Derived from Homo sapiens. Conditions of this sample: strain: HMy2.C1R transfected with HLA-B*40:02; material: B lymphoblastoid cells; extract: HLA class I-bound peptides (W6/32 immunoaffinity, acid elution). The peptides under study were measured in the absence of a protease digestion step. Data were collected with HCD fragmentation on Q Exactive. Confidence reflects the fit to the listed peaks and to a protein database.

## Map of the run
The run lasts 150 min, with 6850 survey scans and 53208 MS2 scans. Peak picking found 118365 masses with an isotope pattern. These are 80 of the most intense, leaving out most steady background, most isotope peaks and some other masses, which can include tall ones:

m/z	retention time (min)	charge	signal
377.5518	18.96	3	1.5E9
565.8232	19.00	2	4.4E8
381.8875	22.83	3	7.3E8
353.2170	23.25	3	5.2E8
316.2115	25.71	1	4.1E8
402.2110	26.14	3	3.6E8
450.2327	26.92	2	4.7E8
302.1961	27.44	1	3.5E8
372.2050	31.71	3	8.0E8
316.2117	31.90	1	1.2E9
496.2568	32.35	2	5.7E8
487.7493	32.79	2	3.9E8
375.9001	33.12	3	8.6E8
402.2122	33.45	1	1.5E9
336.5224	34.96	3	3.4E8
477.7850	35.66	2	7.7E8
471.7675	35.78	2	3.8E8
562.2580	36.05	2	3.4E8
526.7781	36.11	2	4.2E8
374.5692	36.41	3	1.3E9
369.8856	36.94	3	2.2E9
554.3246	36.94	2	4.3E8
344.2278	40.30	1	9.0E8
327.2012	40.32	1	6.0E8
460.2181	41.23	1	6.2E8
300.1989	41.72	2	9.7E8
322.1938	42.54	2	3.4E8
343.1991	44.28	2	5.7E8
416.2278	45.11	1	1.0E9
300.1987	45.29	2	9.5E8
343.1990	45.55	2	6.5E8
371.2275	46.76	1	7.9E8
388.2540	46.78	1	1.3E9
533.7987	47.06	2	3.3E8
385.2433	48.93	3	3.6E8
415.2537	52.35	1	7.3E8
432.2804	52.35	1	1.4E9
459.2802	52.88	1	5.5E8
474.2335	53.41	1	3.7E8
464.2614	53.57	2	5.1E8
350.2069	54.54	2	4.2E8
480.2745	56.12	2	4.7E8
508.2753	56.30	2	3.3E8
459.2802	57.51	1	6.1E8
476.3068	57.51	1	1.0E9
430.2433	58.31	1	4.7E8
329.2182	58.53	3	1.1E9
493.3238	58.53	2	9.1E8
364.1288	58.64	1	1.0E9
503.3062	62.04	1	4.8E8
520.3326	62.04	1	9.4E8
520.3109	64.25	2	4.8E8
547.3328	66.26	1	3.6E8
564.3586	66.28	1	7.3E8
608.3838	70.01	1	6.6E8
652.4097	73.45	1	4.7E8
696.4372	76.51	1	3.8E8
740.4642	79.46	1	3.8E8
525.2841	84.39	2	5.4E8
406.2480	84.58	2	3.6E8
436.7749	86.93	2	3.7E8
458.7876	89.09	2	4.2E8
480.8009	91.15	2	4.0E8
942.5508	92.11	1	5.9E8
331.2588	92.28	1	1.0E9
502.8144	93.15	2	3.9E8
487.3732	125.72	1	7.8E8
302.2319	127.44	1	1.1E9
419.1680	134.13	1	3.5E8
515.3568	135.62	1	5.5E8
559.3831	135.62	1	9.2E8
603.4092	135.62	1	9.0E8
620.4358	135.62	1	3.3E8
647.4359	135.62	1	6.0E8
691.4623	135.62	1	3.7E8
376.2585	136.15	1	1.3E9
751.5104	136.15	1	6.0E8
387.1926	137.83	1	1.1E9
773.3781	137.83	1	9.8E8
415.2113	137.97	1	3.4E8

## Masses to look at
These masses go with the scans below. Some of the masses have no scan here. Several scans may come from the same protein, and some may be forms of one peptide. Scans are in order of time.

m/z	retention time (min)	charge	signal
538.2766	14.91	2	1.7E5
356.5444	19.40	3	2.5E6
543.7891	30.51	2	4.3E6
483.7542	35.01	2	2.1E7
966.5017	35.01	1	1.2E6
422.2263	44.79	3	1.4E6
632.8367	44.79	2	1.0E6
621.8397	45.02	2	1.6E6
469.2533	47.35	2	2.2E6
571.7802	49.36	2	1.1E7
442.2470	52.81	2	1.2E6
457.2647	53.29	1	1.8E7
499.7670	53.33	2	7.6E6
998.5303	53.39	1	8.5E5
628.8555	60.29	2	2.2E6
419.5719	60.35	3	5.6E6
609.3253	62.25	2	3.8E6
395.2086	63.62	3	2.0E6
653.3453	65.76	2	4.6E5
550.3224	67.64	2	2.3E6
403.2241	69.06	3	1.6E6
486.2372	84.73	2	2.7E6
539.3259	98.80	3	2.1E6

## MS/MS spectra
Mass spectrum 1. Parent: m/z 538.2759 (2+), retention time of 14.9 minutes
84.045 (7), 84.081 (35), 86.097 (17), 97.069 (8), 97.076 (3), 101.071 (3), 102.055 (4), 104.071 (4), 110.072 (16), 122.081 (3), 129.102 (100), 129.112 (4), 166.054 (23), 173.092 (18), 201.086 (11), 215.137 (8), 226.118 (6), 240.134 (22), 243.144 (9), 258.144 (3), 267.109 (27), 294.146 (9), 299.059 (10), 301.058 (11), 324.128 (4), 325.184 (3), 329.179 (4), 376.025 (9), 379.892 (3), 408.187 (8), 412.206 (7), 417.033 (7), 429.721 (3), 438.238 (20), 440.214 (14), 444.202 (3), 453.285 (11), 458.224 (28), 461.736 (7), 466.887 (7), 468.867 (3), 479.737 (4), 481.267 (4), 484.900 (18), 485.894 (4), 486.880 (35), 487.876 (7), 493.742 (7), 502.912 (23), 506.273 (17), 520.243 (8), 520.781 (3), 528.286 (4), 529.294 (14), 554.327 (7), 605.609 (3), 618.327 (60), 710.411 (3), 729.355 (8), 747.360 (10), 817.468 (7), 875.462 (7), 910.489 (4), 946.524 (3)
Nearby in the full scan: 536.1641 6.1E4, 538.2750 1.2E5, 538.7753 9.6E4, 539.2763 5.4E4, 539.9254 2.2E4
Best candidate: AEKEPINKM(ox), probability 0.99
Fragment ions: 618.327 = y5, 84.081 = immonium K-NH3, 458.224 = b4, 166.054 = y1, 438.238 = y7^2, 173.092 = a2, 86.097 = immonium L/I, 506.273 = prec-CH4SO^2, 440.214 = b4-H2O, 201.086 = b2, 747.360 = y6, 294.146 = y2, 729.355 = y6-H2O, 408.187 = y3, 84.045 = immonium E-H2O, 554.327 = y5-CH4SO, 875.462 = y7, 493.742 = y8-H2O^2, 102.055 = immonium E, 329.179 = b3, 910.489 = b8, 429.721 = y7-NH3^2, 325.184 = PIN internal

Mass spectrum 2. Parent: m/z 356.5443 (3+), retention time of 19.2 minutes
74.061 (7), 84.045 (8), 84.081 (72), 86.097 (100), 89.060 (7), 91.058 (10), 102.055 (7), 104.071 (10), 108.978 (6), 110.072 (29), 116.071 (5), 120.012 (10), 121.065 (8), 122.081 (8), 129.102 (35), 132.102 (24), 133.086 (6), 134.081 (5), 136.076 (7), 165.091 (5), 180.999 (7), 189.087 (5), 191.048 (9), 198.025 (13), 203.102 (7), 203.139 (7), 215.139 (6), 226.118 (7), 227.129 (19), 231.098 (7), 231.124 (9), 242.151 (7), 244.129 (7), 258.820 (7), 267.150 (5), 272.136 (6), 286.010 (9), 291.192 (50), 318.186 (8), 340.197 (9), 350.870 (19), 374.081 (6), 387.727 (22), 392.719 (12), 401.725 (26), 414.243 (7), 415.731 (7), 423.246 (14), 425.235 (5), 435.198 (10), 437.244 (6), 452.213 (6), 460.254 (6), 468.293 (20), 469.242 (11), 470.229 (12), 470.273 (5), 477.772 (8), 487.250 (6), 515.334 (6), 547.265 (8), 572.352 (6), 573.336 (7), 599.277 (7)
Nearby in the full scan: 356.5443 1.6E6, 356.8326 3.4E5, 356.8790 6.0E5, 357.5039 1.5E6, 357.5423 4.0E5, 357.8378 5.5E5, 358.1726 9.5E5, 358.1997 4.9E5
Best candidate: KDKDIKHAL, probability 0.99
Fragment ions: 86.097 = immonium L/I, 84.081 = immonium K-NH3, 291.192 = y5^2, 110.072 = immonium H, 132.102 = y1, 468.293 = y4, 350.870 = prec-NH3^3, 470.229 = b4-NH3, 469.242 = b4-H2O, 340.197 = y3, 203.139 = y2, 244.129 = b2, 226.118 = b2-H2O, 487.250 = b4, 460.254 = b8-NH3^2

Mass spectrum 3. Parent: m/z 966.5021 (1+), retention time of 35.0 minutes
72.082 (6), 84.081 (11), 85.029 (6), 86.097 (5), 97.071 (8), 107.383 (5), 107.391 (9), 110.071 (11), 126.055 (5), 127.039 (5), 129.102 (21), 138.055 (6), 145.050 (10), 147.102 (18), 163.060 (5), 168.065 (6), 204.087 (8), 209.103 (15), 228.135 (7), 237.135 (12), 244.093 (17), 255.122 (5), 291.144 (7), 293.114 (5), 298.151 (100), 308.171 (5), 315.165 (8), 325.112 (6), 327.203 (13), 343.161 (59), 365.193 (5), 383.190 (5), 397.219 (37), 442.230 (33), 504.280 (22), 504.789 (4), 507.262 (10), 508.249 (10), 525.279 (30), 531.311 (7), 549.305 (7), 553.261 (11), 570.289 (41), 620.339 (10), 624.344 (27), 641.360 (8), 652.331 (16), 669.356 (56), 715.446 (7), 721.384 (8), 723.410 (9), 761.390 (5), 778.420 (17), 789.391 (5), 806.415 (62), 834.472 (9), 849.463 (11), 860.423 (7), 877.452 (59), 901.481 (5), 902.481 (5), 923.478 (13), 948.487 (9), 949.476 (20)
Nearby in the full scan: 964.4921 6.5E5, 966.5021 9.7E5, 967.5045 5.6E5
Best candidate: NEVVQVHAA, probability 0.99
Fragment ions: 298.151 = y3, 806.415 = b7, 877.452 = b8, 343.161 = b3, 669.356 = b6, 570.289 = b5, 397.219 = y4, 442.230 = b4, 525.279 = y5, 624.344 = y6, 949.476 = prec-NH3, 244.093 = b2, 778.420 = a7, 652.331 = b6-NH3, 209.103 = HA internal, 327.203 = VVQ internal, 237.135 = VH internal, 849.463 = a8, 553.261 = b5-NH3, 110.071 = immonium H, 508.249 = y5-NH3, 723.410 = y7, 948.487 = prec-H2O, 641.360 = a6, 315.165 = a3, 860.423 = b8-NH3, 228.135 = VQ internal, 72.082 = immonium V, 308.171 = VHA internal, 365.193 = QVH internal, 789.391 = b7-NH3

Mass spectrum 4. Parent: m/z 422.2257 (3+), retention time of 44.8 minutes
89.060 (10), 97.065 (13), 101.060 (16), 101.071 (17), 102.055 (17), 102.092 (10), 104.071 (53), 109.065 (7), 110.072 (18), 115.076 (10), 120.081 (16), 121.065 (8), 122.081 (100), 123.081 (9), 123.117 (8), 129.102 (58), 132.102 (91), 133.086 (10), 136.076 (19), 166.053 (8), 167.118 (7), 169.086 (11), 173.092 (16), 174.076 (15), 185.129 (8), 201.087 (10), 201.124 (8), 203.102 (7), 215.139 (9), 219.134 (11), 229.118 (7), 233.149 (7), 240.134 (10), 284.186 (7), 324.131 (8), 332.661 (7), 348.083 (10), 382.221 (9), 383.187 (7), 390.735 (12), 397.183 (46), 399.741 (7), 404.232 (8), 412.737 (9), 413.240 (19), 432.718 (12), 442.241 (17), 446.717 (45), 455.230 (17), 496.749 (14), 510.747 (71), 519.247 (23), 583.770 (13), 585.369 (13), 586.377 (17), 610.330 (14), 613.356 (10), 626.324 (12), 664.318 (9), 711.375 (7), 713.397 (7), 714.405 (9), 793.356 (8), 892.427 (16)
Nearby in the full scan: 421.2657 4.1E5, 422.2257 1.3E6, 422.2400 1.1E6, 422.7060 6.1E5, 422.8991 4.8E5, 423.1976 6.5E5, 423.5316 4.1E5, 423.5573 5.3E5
Best candidate: GERPSHEVQII, probability 0.99
Fragment ions: 132.102 = y1, 510.747 = b9^2, 397.183 = b7^2, 446.717 = b8^2, 110.072 = immonium H, 102.055 = immonium E, 101.071 = immonium Q, 892.427 = b8, 664.318 = b6, 793.356 = b7, 332.661 = b6^2

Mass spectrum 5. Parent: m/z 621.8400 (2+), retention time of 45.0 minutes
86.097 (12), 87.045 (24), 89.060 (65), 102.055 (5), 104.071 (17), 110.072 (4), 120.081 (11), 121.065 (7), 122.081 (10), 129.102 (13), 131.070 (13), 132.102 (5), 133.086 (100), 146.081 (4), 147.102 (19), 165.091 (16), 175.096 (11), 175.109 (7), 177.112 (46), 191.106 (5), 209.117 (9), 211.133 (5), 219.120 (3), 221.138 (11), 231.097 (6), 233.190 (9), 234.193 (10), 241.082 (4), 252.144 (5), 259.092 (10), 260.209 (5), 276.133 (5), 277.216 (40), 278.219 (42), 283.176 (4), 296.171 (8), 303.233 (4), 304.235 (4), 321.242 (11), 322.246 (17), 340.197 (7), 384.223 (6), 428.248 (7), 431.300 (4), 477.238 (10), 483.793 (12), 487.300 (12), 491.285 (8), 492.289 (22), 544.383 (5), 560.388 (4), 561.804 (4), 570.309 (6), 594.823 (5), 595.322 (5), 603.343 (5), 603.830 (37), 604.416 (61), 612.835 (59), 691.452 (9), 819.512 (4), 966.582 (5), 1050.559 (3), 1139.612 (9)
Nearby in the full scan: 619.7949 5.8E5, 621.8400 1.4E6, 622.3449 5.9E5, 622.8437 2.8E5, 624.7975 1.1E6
Best candidate: not identified

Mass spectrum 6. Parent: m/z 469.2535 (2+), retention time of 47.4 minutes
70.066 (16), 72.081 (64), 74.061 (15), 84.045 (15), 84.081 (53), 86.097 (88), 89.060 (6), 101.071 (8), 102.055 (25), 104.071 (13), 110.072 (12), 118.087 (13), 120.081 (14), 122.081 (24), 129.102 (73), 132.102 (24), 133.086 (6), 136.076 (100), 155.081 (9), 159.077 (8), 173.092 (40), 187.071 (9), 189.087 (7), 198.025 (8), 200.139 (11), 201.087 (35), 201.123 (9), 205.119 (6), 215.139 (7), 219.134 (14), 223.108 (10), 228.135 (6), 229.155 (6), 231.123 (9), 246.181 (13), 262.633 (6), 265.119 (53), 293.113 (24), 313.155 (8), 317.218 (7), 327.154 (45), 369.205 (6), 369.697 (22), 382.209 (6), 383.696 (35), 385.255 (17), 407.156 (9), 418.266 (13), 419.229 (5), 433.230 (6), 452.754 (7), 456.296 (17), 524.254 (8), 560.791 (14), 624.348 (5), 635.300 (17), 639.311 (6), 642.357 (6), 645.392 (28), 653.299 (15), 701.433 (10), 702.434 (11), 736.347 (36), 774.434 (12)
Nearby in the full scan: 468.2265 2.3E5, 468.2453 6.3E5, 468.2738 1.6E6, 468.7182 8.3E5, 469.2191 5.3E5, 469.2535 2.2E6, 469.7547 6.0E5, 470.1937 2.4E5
Best candidate: YENLTAKV, probability 0.99
Fragment ions: 136.076 = immonium Y, 86.097 = immonium L/I, 72.081 = immonium V, 84.081 = immonium K-NH3, 265.119 = a2, 645.392 = y6, 102.055 = immonium E, 293.113 = b2, 74.061 = immonium T, 84.045 = immonium E-H2O, 418.266 = y4, 246.181 = y2, 118.087 = y1, 774.434 = y7, 407.156 = b3, 201.123 = y4-NH3^2, 317.218 = y3, 229.155 = y2-NH3

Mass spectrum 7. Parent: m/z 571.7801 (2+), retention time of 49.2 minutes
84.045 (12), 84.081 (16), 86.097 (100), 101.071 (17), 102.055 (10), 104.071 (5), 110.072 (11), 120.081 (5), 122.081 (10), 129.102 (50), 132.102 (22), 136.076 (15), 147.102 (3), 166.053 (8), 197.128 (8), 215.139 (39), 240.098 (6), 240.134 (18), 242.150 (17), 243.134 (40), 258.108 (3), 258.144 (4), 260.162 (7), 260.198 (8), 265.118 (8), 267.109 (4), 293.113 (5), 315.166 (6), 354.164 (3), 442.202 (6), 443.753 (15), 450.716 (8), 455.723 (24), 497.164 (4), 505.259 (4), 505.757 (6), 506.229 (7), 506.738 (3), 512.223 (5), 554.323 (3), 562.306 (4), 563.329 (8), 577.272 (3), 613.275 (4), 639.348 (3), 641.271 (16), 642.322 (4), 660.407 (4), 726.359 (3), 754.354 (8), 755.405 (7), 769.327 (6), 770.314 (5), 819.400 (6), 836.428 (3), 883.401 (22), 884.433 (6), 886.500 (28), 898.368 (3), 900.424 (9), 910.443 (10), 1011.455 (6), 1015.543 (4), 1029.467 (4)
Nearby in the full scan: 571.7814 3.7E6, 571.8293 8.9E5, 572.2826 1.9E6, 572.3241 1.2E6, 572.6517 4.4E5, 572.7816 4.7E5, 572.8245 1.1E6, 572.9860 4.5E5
Best candidate: LENM(ox)HIEQL, probability 0.99
Fragment ions: 86.097 = immonium L/I, 243.134 = b2, 215.139 = a2, 132.102 = y1, 883.401 = b7, 101.071 = immonium Q, 242.150 = y2-H2O, 641.271 = b5, 84.045 = immonium E-H2O, 110.072 = immonium H, 102.055 = immonium E, 900.424 = y7, 450.716 = y7^2, 754.354 = b6, 260.162 = y2, 506.229 = b8^2, 442.202 = b7^2, 1011.455 = b8, 819.400 = b7-CH4SO, 240.098 = EQ-H2O internal, 613.275 = a5, 1029.467 = y8, 836.428 = y7-CH4SO, 639.348 = y5, 577.272 = b5-CH4SO, 258.108 = EQ internal, 726.359 = a6

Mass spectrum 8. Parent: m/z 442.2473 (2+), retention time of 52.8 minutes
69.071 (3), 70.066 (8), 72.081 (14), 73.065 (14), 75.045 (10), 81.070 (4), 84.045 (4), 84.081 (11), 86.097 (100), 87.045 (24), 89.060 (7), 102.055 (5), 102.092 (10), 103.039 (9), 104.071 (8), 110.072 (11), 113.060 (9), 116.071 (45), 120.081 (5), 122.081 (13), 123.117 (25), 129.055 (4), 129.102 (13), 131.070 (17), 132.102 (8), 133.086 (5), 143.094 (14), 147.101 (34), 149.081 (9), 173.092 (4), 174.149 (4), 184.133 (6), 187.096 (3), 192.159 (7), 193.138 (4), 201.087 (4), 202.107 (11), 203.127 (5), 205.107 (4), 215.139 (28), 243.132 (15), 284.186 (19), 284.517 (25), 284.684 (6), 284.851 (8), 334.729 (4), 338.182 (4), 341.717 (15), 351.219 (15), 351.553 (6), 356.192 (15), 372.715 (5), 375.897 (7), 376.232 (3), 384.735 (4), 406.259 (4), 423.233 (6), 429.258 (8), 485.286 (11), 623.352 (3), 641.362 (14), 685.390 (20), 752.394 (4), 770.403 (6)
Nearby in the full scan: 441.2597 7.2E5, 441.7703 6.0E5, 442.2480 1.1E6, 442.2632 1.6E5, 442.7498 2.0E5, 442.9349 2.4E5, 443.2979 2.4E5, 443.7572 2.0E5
Best candidate: IETAIHSL, probability 0.98
Fragment ions: 86.097 = immonium L/I, 215.139 = a2, 243.132 = b2, 356.192 = y3, 641.362 = y6, 110.072 = immonium H, 132.102 = y1, 770.403 = y7, 423.233 = TAIH internal, 102.055 = immonium E, 752.394 = b7, 338.182 = y3-H2O, 84.045 = immonium E-H2O, 623.352 = y6-H2O

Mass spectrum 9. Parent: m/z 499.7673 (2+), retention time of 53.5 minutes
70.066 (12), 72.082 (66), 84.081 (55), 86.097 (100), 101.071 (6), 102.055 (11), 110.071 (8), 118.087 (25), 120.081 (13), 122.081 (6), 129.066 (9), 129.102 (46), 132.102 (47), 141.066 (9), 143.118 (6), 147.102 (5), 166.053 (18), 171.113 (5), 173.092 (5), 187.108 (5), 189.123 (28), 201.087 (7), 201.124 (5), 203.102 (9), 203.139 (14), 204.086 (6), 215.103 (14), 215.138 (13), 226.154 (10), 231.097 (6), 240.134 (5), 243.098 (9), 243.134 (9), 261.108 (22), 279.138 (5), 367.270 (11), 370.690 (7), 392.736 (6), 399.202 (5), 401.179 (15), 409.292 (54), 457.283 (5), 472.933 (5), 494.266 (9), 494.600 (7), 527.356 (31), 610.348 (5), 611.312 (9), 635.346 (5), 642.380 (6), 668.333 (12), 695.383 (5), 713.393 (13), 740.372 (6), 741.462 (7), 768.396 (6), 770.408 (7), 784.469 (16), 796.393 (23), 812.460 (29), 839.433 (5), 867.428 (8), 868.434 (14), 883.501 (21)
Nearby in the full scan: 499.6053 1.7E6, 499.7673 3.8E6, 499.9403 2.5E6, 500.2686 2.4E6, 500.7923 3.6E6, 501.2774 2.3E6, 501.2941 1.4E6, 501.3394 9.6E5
Best candidate: REDPIGAGAL, probability 0.99
Fragment ions: 86.097 = immonium L/I, 132.102 = y1, 796.393 = b8, 401.179 = b3, 203.139 = y2, 713.393 = y8, 668.333 = b6, 70.066 = immonium P, 102.055 = immonium E, 611.312 = b5, 867.428 = b9, 768.396 = a8, 839.433 = a9, 695.383 = y8-H2O

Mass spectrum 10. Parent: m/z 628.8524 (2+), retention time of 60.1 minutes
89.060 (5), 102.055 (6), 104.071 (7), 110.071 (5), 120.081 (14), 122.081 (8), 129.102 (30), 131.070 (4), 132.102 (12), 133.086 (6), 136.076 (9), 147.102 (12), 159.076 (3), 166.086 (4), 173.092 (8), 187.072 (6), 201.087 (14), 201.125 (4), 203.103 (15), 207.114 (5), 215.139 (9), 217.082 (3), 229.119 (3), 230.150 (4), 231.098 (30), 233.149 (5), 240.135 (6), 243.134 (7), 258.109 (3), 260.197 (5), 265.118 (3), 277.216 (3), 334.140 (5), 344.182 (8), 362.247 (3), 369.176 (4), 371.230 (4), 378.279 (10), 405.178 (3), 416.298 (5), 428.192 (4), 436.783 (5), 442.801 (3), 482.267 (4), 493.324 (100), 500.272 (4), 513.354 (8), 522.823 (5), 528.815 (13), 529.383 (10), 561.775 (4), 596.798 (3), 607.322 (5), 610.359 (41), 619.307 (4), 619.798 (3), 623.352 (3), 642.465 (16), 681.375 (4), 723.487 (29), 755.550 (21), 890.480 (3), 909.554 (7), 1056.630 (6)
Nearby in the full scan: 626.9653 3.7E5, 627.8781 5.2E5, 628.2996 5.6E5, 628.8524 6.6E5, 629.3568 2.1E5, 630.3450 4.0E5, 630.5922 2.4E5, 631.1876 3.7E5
Best candidate: AEFGEPLPKRL, probability 0.99
Fragment ions: 723.487 = y6, 120.081 = immonium F, 201.087 = b2, 528.815 = y9^2, 132.102 = y1, 513.354 = y4, 173.092 = a2, 909.554 = y8, 102.055 = immonium E, 1056.630 = y9, 334.140 = EFG internal, 416.298 = y3, 405.178 = b4, 362.247 = y6^2

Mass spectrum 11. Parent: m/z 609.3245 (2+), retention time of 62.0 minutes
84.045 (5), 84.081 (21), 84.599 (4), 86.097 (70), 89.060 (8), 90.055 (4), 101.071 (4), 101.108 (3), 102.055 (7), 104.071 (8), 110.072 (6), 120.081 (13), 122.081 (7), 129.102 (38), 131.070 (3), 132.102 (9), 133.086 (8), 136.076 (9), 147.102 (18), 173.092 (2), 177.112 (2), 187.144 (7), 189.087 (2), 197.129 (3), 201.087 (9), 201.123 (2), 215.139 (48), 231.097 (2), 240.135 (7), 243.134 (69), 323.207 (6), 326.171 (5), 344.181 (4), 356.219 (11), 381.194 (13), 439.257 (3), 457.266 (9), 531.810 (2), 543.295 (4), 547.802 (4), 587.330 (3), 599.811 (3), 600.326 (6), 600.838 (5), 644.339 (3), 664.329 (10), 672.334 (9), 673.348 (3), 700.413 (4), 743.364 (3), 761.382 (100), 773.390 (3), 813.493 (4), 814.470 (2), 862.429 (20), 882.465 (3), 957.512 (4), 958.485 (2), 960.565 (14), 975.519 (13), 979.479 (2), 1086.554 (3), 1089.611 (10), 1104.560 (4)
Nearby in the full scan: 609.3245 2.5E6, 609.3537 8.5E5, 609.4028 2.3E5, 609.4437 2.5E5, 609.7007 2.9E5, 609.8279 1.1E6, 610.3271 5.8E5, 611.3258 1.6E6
Best candidate: IELTPPKGYEA, probability 0.99
Fragment ions: 761.382 = y7, 86.097 = immonium L/I, 243.134 = b2, 215.139 = a2, 84.081 = immonium K-NH3, 862.429 = y8, 381.194 = y7^2, 975.519 = y9, 356.219 = b3, 664.329 = y6, 672.334 = PPKGYE internal, 136.076 = immonium Y, 457.266 = b4, 201.087 = y2-H2O, 102.055 = immonium E, 323.207 = PPK internal, 600.326 = prec-H2O^2, 84.045 = immonium E-H2O, 326.171 = ELT-H2O internal, 1104.560 = y10, 90.055 = y1, 957.512 = y9-H2O, 543.295 = PPKGY internal, 344.181 = ELT internal, 439.257 = b4-H2O, 101.108 = immonium K, 1086.554 = y10-H2O, 743.364 = y7-H2O, 958.485 = y9-NH3

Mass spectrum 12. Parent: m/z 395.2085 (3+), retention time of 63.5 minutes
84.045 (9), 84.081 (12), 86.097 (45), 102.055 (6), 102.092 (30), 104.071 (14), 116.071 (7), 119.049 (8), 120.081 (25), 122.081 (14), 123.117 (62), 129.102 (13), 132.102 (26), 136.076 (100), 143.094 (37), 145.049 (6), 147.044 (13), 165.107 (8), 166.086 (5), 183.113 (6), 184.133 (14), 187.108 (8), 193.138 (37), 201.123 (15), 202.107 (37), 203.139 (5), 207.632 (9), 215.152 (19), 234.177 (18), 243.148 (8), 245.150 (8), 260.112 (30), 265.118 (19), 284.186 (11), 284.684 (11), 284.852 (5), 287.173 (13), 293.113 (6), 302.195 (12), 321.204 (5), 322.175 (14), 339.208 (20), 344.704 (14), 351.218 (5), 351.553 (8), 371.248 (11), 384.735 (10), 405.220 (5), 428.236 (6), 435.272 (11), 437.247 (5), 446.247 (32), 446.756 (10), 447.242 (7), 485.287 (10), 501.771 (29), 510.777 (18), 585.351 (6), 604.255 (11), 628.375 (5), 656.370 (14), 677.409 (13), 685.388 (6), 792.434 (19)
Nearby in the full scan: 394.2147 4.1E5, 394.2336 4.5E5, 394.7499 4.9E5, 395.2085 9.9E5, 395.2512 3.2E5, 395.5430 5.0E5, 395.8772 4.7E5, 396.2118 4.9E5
Best candidate: YEVDGGKLRF, probability 0.99
Fragment ions: 136.076 = immonium Y, 86.097 = immonium L/I, 501.771 = y9-H2O^2, 120.081 = immonium F, 339.208 = y6^2, 265.118 = a2, 792.434 = y7, 510.777 = y9^2, 677.409 = y6, 84.081 = immonium K-NH3, 435.272 = y3, 84.045 = immonium E-H2O, 293.113 = b2, 102.055 = immonium E, 437.247 = y8-H2O^2, 166.086 = y1

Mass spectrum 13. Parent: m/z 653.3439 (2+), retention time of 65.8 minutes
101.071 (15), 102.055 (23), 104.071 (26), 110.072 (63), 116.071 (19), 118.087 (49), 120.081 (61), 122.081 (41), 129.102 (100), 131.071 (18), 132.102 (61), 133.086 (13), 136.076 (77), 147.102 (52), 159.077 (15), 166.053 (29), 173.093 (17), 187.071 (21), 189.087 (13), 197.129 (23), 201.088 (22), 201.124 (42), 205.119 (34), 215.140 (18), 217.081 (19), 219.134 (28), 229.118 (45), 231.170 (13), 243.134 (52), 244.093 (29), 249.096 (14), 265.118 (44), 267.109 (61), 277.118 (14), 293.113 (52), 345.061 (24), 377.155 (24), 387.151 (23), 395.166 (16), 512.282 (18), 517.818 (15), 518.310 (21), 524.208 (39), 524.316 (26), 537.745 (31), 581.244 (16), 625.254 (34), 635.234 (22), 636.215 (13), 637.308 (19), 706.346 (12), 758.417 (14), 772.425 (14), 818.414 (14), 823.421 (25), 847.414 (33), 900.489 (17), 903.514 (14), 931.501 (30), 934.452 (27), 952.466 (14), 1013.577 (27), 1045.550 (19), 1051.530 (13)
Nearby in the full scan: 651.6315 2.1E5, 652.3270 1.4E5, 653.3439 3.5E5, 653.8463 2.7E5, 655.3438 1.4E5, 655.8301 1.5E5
Best candidate: YEIQRQINEL, probability 0.99
Fragment ions: 136.076 = immonium Y, 132.102 = y1, 243.134 = y2-H2O, 293.113 = b2, 265.118 = a2, 931.501 = b7, 1013.577 = y8, 102.055 = immonium E, 1045.550 = b8, 900.489 = y7, 101.071 = immonium Q, 772.425 = y6, 818.414 = b6

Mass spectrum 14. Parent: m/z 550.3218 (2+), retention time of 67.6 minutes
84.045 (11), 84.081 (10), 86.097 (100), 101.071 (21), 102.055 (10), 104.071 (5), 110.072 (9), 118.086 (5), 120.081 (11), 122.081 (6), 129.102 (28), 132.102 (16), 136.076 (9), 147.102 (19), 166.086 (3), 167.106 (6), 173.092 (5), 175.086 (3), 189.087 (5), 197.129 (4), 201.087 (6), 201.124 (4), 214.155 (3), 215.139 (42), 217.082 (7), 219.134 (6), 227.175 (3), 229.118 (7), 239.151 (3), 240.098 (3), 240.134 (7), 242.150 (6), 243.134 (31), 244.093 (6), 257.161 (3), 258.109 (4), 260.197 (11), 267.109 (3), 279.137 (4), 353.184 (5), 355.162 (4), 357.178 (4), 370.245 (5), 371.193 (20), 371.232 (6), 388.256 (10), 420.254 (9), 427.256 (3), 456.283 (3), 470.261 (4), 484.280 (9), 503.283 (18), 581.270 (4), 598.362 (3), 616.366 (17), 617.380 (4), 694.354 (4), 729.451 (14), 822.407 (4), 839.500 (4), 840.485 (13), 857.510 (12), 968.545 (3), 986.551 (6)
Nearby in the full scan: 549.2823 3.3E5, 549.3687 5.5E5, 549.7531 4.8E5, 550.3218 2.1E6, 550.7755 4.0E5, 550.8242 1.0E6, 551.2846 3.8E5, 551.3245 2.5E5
Best candidate: LEQLIDQKL, probability 0.99
Fragment ions: 86.097 = immonium L/I, 215.139 = a2, 243.134 = b2, 101.071 = immonium Q, 371.193 = b3, 503.283 = y4, 616.366 = y5, 132.102 = y1, 729.451 = y6, 840.485 = y7-NH3, 857.510 = y7, 260.197 = y2, 84.045 = immonium E-H2O, 388.256 = y3, 102.055 = immonium E, 84.081 = immonium K-NH3, 484.280 = b4, 420.254 = y7-H2O^2, 229.118 = ID internal, 986.551 = y8, 371.232 = y3-NH3, 242.150 = QL internal, 244.093 = DQ internal, 370.245 = y3-H2O, 353.184 = b3-H2O, 201.124 = ID-CO internal, 839.500 = y7-H2O, 470.261 = QLID internal, 357.178 = IDQ internal, 258.109 = EQ internal, 240.098 = EQ-H2O internal, 227.175 = LI internal, 214.155 = QL-CO internal, 598.362 = y5-H2O, 968.545 = b8, 257.161 = QK internal, 456.283 = a4

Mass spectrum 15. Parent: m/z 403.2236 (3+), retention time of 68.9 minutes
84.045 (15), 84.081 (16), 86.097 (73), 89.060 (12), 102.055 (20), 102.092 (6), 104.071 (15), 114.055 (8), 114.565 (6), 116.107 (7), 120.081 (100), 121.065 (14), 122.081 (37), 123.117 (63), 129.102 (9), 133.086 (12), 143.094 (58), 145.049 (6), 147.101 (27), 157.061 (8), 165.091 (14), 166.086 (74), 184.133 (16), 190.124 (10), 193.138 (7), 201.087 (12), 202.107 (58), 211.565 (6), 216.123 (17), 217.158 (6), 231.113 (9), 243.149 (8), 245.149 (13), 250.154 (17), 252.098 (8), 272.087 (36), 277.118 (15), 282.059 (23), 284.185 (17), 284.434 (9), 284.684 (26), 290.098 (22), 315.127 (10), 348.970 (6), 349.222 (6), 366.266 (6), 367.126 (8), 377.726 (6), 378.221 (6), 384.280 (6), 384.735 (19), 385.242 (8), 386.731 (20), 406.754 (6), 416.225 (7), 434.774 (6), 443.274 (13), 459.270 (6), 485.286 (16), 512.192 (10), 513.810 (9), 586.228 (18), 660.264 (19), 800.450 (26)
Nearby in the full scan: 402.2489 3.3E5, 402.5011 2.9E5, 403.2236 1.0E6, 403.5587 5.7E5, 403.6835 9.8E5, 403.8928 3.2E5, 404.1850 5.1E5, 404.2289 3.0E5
Best candidate: KEKLDSVIEF, probability 0.60; other, probability 0.40
Fragment ions: 120.081 = immonium F, 166.086 = y1, 86.097 = immonium L/I, 800.450 = b7, 102.055 = immonium E, 84.081 = immonium K-NH3, 84.045 = immonium E-H2O, 277.118 = y2-H2O, 121.065 = b2-NH3^2

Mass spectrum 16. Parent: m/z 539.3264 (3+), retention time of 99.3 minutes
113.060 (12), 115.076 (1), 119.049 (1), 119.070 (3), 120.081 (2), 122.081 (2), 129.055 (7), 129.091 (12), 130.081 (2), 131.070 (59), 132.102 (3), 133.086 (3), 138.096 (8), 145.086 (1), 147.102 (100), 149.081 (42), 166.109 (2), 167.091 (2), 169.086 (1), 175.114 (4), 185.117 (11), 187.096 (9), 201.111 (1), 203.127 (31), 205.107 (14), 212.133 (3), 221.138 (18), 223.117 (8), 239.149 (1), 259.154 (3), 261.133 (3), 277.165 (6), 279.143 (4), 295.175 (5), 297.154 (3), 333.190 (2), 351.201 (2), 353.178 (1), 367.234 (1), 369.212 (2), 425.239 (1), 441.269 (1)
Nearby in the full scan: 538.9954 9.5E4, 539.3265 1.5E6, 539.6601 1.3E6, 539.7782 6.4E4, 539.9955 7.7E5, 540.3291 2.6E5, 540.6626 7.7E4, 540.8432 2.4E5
Best candidate: unknown

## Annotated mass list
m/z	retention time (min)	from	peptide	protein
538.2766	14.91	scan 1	AEKEPINKM(ox)	ABR
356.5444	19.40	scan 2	KDKDIKHAL	FRYL (or a close relative)
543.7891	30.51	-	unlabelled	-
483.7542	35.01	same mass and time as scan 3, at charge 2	NEVVQVHAA	ZNF217
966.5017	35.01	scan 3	NEVVQVHAA	ZNF217
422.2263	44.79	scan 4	GERPSHEVQII	AQR
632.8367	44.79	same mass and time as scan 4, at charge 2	GERPSHEVQII	AQR
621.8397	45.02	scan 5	unlabelled	-
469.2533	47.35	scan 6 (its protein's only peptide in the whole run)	YENLTAKV	B3GALT6 (rests on one peptide)
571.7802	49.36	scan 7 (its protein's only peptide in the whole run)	LENM(ox)HIEQL	NCOA7 (rests on one peptide)
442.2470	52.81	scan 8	IETAIHSL	FRYL
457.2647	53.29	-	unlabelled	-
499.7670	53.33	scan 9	REDPIGAGAL	MT-ND6
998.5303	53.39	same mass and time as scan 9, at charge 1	REDPIGAGAL	MT-ND6
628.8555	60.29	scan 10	AEFGEPLPKRL	ZNF217
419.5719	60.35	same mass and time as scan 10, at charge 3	AEFGEPLPKRL	ZNF217
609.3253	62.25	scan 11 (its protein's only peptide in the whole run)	IELTPPKGYEA	L3MBTL2 (rests on one peptide)
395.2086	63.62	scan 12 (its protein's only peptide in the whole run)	YEVDGGKLRF	DMXL2 (rests on one peptide)
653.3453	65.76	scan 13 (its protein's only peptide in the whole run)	YEIQRQINEL	GATB (rests on one peptide)
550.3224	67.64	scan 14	LEQLIDQKL	LAMC1
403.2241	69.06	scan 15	KEKLDSVIEF (uncertain)	AK2, if the peptide is right
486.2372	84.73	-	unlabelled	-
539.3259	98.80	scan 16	unlabelled	-

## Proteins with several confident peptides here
- Scans 2 and 8: 2 peptides of Protein furry homolog-like (FRYL, O94915). These scans cover residues 257-265 and 2901-2908 of its 3013 residues. 1 of the peptides could also come from a close relative.
- Scans 3 and 10: 2 peptides of Zinc finger protein 217 (ZNF217, O75362). These scans cover residues 200-208 and 910-920 of its 1048 residues.